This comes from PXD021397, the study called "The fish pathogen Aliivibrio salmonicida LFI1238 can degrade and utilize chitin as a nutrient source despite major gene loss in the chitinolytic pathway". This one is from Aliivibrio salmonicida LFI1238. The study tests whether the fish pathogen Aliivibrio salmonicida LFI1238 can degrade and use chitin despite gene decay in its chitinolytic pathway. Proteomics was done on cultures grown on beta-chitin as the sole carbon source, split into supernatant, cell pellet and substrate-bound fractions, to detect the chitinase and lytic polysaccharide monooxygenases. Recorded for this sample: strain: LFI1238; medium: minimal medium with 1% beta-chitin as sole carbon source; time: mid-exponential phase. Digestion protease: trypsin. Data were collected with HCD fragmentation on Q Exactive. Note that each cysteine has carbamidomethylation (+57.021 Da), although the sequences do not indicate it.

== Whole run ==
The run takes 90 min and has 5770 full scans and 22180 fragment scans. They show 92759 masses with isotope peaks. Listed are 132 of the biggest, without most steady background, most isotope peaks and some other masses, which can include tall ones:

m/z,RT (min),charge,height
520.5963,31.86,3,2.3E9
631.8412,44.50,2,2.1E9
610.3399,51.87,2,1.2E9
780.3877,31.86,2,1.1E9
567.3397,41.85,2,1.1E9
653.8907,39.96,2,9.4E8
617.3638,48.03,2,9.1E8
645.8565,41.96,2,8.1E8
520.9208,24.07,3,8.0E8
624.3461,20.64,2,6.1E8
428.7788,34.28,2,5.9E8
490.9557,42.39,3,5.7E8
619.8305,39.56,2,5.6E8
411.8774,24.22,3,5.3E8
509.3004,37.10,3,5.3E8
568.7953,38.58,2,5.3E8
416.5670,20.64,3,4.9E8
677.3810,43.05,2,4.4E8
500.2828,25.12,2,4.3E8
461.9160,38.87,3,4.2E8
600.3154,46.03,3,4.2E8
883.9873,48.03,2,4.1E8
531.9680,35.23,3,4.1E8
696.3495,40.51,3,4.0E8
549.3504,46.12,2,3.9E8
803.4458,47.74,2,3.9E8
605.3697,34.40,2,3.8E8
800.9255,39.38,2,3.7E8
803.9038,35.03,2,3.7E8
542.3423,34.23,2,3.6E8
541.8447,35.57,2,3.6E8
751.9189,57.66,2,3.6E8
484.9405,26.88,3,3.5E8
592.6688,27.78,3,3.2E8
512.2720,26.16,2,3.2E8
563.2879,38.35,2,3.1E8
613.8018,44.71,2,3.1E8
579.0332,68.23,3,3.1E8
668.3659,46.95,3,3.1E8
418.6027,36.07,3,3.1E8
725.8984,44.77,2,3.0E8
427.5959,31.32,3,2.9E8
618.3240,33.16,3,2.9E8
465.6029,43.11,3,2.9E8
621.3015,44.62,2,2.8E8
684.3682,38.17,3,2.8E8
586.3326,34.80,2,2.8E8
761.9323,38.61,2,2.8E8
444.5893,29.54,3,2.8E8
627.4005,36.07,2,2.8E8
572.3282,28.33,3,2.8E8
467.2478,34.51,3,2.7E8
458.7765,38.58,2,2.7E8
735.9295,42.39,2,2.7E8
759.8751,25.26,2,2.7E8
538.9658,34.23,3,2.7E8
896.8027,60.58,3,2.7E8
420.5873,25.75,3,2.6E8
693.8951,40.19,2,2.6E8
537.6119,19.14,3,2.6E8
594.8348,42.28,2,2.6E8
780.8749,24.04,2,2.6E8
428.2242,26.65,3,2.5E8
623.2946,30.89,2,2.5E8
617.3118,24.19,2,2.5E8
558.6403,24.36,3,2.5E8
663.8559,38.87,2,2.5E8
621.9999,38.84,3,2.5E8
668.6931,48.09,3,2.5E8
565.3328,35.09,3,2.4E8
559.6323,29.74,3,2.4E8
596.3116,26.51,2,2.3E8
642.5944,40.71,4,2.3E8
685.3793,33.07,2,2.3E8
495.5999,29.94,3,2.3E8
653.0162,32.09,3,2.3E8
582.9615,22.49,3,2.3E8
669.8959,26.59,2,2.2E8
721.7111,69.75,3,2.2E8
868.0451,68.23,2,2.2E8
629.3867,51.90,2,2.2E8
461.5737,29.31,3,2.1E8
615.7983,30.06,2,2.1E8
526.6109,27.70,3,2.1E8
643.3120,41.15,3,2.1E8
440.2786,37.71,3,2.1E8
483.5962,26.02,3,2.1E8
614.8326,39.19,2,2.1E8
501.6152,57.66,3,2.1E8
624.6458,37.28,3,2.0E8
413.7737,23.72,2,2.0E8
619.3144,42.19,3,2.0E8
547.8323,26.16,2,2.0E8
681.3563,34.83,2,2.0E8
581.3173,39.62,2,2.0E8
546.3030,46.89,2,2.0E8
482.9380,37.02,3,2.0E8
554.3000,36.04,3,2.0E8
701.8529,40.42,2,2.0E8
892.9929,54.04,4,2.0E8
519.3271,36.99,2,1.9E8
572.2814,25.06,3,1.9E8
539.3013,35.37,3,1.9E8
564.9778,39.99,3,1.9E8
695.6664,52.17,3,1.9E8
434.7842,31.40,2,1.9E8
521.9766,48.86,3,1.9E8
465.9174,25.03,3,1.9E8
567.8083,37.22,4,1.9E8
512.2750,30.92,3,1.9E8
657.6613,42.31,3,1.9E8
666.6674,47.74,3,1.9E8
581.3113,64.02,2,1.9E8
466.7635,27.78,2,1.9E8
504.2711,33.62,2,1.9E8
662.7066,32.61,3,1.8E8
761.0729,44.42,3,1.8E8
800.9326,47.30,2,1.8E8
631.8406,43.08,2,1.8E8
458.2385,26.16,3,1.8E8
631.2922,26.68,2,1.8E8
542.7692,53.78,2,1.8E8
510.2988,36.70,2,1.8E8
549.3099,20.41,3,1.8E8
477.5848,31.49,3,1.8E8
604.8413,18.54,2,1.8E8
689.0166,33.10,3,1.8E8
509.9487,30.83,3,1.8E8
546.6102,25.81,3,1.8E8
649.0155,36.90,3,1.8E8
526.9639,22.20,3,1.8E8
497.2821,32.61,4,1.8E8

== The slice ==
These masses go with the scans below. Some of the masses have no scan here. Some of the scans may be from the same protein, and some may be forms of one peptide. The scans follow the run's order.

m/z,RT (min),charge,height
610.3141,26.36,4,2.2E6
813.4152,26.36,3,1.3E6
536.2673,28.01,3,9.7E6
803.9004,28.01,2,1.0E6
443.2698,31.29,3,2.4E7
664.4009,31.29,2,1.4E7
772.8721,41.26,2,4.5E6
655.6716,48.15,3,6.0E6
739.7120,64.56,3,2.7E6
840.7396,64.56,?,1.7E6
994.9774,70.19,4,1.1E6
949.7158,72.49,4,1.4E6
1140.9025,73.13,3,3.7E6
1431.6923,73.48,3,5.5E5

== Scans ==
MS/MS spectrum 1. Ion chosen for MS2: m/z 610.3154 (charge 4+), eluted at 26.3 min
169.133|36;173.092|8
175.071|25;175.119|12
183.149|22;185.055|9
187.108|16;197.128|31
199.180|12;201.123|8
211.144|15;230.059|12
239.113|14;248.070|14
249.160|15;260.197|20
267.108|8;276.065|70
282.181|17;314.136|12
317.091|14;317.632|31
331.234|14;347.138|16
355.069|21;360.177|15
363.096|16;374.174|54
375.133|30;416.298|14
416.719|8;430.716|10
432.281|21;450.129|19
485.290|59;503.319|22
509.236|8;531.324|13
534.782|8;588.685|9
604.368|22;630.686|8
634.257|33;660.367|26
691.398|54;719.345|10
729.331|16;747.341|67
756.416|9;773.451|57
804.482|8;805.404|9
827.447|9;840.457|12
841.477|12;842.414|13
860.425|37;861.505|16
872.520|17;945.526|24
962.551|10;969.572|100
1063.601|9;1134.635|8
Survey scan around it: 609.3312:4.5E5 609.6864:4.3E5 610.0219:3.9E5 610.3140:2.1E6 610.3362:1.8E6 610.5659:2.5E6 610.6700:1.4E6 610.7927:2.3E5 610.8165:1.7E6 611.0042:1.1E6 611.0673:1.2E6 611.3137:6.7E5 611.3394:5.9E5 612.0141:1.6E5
Fragment assignments:
175.07	b2
260.20	y2
282.18	internal PLA
317.09	b3-H2O
331.23	y3
363.10	internal SCD
375.13	internal CDV
432.28	y4
450.13	b4
503.32	y5
604.37	y6
630.69	y19^3
691.40	y7
804.48	y8
840.46	y17^2
861.51	y9
945.53	y19^2
962.55	y10
1063.60	y11
1134.64	y12
Putative IDs:
* SSCDVPLALHSHATTGLSTATALK - 99%
Protein: Oxaloacetate decarboxylase 2, subunit alpha (VSAL_I0639, B6EGA9)

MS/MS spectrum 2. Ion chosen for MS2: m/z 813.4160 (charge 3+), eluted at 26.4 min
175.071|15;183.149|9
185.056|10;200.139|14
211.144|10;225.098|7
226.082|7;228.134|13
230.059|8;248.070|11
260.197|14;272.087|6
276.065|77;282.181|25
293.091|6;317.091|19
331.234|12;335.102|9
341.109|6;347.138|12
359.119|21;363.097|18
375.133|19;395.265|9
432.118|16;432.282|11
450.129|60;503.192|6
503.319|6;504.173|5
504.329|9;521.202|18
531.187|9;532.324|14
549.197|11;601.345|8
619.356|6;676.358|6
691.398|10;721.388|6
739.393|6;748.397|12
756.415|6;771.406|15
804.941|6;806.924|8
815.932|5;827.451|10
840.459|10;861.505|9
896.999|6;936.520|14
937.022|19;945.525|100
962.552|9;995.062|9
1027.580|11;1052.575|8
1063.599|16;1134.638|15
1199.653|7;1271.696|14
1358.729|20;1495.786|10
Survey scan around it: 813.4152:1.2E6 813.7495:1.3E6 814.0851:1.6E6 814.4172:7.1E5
The same neutral mass as scan 1, in a different charge state and at about the same time. Shared peaks include that scan's y5, y7, y9, y10, y11, y12, y17^2 and y19^2.
Fragment assignments:
175.07	b2
183.15	internal PL-CO
211.14	internal PL
225.10	internal HS
230.06	internal SC-H2O
248.07	internal SC
260.20	y2
276.07	internal CD
282.18	internal PLA
317.09	b3-H2O
331.23	y3
335.10	b3
363.10	internal SCD
375.13	internal CDV
395.27	internal PLAL
432.12	b4-H2O
432.28	y4
450.13	b4
503.32	y5
521.20	a5
531.19	b5-H2O
532.32	internal PLALH
549.20	b5
619.36	internal PLALHS
691.40	y7
739.39	y15-H2O^2
748.40	y15^2
804.94	y16^2
840.46	y17^2
861.51	y9
897.00	y18^2
936.52	y19-H2O^2
937.02	y19-H2O^2+i
945.53	y19^2
962.55	y10
995.06	y20^2
1052.58	y21^2
1063.60	y11
1134.64	y12
1271.70	y13
1358.73	y14
1495.79	y15
Putative IDs:
* SSCDVPLALHSHATTGLSTATALK - 99%
Protein: Oxaloacetate decarboxylase 2, subunit alpha (VSAL_I0639, B6EGA9)

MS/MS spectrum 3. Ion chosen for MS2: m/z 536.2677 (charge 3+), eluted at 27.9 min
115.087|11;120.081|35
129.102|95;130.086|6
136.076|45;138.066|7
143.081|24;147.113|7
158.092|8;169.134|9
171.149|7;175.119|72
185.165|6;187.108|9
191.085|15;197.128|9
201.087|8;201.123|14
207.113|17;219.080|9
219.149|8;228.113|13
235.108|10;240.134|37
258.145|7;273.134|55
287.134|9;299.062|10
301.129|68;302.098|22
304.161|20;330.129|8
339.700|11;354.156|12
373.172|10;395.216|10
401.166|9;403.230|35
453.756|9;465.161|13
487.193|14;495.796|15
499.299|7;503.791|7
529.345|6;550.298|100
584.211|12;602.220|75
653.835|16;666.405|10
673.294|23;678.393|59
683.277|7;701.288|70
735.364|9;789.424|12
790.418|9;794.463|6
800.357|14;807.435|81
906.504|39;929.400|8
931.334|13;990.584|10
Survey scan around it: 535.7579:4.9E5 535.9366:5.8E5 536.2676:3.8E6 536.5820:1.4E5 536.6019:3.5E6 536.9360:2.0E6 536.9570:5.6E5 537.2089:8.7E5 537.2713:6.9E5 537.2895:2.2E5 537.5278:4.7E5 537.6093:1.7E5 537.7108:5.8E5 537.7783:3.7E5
Fragment assignments:
120.08	immonium F
136.08	immonium Y
158.09	y1-NH3
175.12	y1
207.11	internal YA-CO
235.11	internal YA
240.13	internal EK-H2O
258.15	internal EK
273.13	a2
287.13	y2-NH3
301.13	b2
302.10	internal ADD
304.16	y2
330.13	internal DDV
339.70	y5^2
354.16	b3-H2O
395.22	y6-H2O^2
401.17	internal ADDV
403.23	y3
453.76	y7^2
465.16	internal YADD
487.19	b4
550.30	y4
584.21	b5-H2O
602.22	b5
653.84	y11^2
673.29	a6
678.39	y5
683.28	b6-H2O
701.29	b6
735.36	y12^2
789.42	y6-H2O
800.36	b7
807.44	y6
906.50	y7
929.40	b8
Putative IDs:
* HYADDVVEKFVER - 99%
Protein: Oxaloacetate decarboxylase 2, subunit alpha (VSAL_I0639, B6EGA9)

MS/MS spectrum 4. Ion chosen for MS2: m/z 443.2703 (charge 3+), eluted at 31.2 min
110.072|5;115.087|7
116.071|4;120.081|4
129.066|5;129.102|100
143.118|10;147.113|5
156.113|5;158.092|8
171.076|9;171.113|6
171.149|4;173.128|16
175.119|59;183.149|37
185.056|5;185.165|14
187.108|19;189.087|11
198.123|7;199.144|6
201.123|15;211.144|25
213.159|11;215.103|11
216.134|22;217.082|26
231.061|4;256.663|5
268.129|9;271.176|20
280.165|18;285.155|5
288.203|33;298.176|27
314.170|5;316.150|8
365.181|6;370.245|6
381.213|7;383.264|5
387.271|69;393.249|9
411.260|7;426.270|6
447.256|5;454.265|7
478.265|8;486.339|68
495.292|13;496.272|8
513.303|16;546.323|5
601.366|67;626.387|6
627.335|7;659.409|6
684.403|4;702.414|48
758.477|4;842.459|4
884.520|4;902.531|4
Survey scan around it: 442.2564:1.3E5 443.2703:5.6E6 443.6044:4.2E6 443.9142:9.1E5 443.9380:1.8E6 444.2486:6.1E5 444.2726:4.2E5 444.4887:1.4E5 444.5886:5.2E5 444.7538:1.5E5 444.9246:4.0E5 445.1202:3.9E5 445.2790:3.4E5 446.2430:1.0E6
Fragment assignments:
158.09	y1-NH3
171.15	internal VV-CO
173.13	internal LS-CO
175.12	y1
183.15	internal PL-CO
185.17	internal VL-CO
187.11	internal DV-CO
189.09	internal TD-CO
198.12	b2-H2O
199.14	internal VV
201.12	internal LS
211.14	internal PL
213.16	internal VL
215.10	internal DV
216.13	b2
217.08	internal TD
271.18	y2-NH3
280.17	internal PLS-H2O
288.20	y2
298.18	internal PLS
314.17	internal DVV
316.15	internal TDV
370.25	y3-NH3
387.27	y3
411.26	internal PLSI
426.27	b4
486.34	y4
495.29	b5-H2O
496.27	b5-NH3
513.30	b5
601.37	y5
626.39	b6
627.34	internal PLSITD
684.40	y6-H2O
702.41	y6
842.46	b8
884.52	y8-H2O
902.53	y8
Putative IDs:
* SKPLSITDVVLR - 95%
Protein: Oxaloacetate decarboxylase 2, subunit alpha (VSAL_I0639, B6EGA9)

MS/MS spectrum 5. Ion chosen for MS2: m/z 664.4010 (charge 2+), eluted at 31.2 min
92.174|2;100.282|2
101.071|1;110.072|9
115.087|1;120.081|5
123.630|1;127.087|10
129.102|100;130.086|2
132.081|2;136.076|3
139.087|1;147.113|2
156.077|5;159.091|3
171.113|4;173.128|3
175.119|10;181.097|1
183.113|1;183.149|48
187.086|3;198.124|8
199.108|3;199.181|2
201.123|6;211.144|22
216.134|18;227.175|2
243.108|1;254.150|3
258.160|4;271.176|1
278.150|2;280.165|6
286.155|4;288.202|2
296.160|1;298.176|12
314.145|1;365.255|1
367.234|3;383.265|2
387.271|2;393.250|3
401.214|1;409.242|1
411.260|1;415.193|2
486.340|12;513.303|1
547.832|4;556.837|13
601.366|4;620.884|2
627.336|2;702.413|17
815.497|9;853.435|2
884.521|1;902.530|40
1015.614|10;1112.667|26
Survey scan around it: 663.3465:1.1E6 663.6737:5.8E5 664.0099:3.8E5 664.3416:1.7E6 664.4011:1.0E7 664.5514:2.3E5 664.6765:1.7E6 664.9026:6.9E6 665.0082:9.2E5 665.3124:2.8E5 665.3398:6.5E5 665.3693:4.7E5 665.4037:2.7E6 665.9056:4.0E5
Same neutral mass as scan 4, at another charge and at about the same time. Shared peaks include scan 4's b5, y1, y2, y3, y4, y5, y6 and y8.
Fragment assignments:
175.12	y1
198.12	b2-H2O
199.11	b2-NH3
216.13	b2
271.18	y2-NH3
280.17	internal PLS-H2O
288.20	y2
296.16	b3-NH3
298.18	internal PLS
387.27	y3
409.24	b4-NH3
411.26	internal PLSI
486.34	y4
513.30	b5
547.83	y10-H2O^2
556.84	y10^2
601.37	y5
620.88	y11^2
627.34	internal PLSITD
702.41	y6
815.50	y7
884.52	y8-H2O
902.53	y8
1015.61	y9
1112.67	y10
Putative IDs:
* SKPLSITDVVLR - 99%
Protein: Oxaloacetate decarboxylase 2, subunit alpha (VSAL_I0639, B6EGA9)

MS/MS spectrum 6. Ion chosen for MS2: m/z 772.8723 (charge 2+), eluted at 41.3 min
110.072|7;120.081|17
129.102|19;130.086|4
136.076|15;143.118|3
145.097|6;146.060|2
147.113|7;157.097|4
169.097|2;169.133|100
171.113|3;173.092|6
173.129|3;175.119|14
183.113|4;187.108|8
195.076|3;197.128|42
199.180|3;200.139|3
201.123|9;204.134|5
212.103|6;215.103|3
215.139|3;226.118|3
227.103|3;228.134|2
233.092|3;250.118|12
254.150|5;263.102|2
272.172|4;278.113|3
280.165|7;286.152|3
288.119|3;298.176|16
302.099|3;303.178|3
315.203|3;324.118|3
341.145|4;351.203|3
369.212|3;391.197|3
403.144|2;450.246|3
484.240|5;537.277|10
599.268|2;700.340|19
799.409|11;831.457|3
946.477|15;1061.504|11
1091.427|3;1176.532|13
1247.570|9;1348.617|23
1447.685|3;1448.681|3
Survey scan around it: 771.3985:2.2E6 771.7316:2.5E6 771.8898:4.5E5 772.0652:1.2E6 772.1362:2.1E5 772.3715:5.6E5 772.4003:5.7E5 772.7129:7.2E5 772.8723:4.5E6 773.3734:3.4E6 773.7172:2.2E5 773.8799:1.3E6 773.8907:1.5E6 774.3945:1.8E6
Fragment assignments: -
Putative IDs: none found

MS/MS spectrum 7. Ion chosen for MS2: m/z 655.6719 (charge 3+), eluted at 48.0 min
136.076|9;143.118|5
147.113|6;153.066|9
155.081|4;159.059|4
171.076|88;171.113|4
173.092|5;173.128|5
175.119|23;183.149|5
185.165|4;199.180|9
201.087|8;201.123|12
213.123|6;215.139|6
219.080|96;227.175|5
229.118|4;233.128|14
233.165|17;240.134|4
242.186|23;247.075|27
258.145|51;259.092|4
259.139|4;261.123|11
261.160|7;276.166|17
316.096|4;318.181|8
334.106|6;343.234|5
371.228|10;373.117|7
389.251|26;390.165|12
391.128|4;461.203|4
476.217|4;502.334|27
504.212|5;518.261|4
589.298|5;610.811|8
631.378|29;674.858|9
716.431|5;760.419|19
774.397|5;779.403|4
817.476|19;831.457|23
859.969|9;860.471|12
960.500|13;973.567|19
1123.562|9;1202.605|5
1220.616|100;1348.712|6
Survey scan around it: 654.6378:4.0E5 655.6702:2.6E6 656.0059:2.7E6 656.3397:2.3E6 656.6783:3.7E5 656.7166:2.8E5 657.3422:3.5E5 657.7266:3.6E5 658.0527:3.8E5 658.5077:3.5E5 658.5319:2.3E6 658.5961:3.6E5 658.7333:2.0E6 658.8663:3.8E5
Fragment assignments:
136.08	immonium Y
143.12	internal GL-CO
171.11	internal GL
173.09	internal EA-CO
175.12	y1
199.18	internal LL-CO
201.09	internal EA
215.14	internal IT
219.08	a2
227.18	internal LL
233.13	internal PY-CO
240.13	internal SGL-H2O
242.19	internal LK
247.08	b2
258.15	internal SGL
259.09	internal EE
259.14	y2-NH3
261.12	internal PY
276.17	y2
316.10	b3-H2O
334.11	b3
371.23	internal SGLL
373.12	b4-H2O
389.25	y3
390.17	internal PYE
391.13	b4
461.20	internal PYEA
476.22	a5
502.33	y4
504.21	b5
518.26	internal KPYE
610.81	y10^2
631.38	y5
674.86	y11^2
760.42	y6
831.46	y7
859.97	y15^2
860.47	y15^2+i
960.50	y8
1123.56	y9
1202.61	y10-H2O
1220.62	y10
1348.71	y11
Putative IDs:
* DMSGLLKPYEAEELITR - 99%
Protein: Oxaloacetate decarboxylase 2, subunit alpha (VSAL_I0639, B6EGA9)

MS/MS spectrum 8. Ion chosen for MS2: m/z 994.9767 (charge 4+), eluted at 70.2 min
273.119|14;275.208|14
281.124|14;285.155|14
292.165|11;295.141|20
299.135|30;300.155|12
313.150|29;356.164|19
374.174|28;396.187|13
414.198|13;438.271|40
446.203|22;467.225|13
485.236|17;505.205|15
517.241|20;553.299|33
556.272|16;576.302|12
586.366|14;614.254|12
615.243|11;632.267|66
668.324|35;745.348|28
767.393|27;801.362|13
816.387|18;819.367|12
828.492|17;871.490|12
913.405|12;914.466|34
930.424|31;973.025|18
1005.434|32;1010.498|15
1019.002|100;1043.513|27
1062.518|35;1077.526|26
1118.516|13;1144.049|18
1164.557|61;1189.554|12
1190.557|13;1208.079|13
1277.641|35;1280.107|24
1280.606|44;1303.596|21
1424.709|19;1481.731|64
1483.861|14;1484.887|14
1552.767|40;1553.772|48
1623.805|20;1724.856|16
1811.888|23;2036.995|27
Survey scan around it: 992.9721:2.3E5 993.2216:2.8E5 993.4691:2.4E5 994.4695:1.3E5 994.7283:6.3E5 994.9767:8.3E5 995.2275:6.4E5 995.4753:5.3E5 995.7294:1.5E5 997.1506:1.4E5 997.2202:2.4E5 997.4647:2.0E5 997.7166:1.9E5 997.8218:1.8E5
Fragment assignments: -
Putative IDs: no confident match

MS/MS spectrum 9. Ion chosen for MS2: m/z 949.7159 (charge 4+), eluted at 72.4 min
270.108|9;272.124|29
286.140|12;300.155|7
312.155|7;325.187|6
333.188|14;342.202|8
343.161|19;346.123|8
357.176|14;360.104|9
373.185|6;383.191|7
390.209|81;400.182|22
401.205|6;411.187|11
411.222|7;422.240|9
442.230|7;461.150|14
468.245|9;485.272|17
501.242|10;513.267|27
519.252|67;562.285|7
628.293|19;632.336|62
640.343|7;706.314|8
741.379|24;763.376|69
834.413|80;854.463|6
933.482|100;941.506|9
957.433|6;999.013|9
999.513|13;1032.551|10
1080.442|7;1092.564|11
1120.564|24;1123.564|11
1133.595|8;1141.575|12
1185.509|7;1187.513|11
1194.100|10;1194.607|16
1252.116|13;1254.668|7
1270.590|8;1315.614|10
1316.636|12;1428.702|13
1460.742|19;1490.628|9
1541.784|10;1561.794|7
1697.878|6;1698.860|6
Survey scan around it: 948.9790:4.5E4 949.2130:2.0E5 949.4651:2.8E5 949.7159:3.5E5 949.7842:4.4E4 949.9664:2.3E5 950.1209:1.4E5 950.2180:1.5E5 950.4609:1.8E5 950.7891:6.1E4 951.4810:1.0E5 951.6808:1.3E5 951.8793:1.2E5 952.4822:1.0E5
Fragment assignments:
272.12	b3
286.14	internal GID
300.16	internal TPT
333.19	y3
342.20	internal IDI
343.16	b4
357.18	internal AGID
373.19	y4-NH3
390.21	y4
400.18	b5
401.21	internal LDTA
485.27	a6
501.24	y5-H2O
513.27	b6
519.25	y5
628.29	b7
632.34	y6
741.38	b8
763.38	y7
834.41	y8
854.46	b9
933.48	y9
1032.55	y10
1123.56	b12-H2O
1133.60	y11
1141.58	b12
1254.67	b13
1270.59	y24^2
1460.74	y14
1561.79	y15
1698.86	y16
Putative IDs:
* AAEAGIDILDTAISSMSQTYGHTPTETVVAMLEGTGR with an M+2 precursor - 99%
Protein: Oxaloacetate decarboxylase 2, subunit alpha (VSAL_I0639, B6EGA9)

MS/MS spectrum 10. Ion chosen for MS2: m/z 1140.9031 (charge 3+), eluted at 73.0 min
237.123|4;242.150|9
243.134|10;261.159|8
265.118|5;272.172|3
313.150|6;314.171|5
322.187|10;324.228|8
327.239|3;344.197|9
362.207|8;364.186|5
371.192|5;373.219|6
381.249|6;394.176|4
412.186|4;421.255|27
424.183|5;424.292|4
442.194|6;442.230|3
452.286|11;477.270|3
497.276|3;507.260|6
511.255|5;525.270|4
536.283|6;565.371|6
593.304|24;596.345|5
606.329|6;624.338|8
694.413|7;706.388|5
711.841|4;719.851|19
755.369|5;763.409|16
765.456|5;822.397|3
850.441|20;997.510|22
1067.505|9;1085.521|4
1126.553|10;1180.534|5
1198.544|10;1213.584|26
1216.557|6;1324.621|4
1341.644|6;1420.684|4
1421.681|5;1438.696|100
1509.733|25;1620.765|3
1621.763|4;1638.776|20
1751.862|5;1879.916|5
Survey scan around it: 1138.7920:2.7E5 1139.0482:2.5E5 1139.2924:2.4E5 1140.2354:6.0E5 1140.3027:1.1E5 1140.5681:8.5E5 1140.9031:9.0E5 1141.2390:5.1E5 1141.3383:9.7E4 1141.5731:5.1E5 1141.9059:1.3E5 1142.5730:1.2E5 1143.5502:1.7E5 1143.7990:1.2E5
Fragment assignments: -
Putative IDs: no reliable match
Seems to contain ions of: LFTYVSETGSMPILGAIEAPQSEFSGLGDVFR [z=3] - b2 261.16, y2 322.19, b3 362.21, y3 421.26, b4 525.27, y4 536.28, y5 593.30, b5 624.34, y6 706.39, y7 763.41, y8 850.44, y9 997.51, b10 1085.52, y10 1126.55, y11 1213.58, b11 1216.56, y12 1341.64, y13 1438.70, y14 1509.73, y15 1638.78, y16 1751.86, y18 1879.92

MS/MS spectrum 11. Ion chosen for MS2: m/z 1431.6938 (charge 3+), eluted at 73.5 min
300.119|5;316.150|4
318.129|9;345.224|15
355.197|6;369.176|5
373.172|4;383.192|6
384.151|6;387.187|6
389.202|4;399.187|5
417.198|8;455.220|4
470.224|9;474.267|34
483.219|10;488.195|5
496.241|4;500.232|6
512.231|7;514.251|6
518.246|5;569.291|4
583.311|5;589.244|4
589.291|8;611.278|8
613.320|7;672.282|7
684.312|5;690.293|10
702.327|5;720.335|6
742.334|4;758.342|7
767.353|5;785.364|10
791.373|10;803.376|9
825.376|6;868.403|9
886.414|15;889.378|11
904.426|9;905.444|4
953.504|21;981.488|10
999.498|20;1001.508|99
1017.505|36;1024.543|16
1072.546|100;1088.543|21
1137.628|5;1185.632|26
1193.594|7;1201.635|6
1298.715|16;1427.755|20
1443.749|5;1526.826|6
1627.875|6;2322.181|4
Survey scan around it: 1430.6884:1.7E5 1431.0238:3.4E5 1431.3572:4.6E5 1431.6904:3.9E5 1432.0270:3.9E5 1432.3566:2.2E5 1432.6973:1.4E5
Fragment assignments: -
Putative IDs: unidentified

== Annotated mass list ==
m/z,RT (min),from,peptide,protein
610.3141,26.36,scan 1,SSCDVPLALHSHATTGLSTATALK,"Oxaloacetate decarboxylase 2, subunit alpha (B6EGA9)"
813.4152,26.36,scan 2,SSCDVPLALHSHATTGLSTATALK,"Oxaloacetate decarboxylase 2, subunit alpha (B6EGA9)"
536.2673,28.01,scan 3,HYADDVVEKFVER,"Oxaloacetate decarboxylase 2, subunit alpha (B6EGA9)"
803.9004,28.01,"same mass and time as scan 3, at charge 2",HYADDVVEKFVER,"Oxaloacetate decarboxylase 2, subunit alpha (B6EGA9)"
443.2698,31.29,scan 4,SKPLSITDVVLR,"Oxaloacetate decarboxylase 2, subunit alpha (B6EGA9)"
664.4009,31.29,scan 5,SKPLSITDVVLR,"Oxaloacetate decarboxylase 2, subunit alpha (B6EGA9)"
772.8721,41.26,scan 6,unknown,-
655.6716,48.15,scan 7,DMSGLLKPYEAEELITR,"Oxaloacetate decarboxylase 2, subunit alpha (B6EGA9)"
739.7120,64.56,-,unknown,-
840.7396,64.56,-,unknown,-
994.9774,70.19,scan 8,unknown,-
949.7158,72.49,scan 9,AAEAGIDILDTAISSMSQTYGHTPTETVVAMLEGTGR with an M+2 precursor,"Oxaloacetate decarboxylase 2, subunit alpha (B6EGA9)"
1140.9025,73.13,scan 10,unknown,-
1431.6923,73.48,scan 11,unknown,-

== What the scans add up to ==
- Scans 1, 2, 3, 4, 5, 7 and 9: 5 peptides of Oxaloacetate decarboxylase 2, subunit alpha (VSAL_I0639, B6EGA9). These scans cover residues 2-13, 93-105, 176-192 and 195-255 of its 595 residues.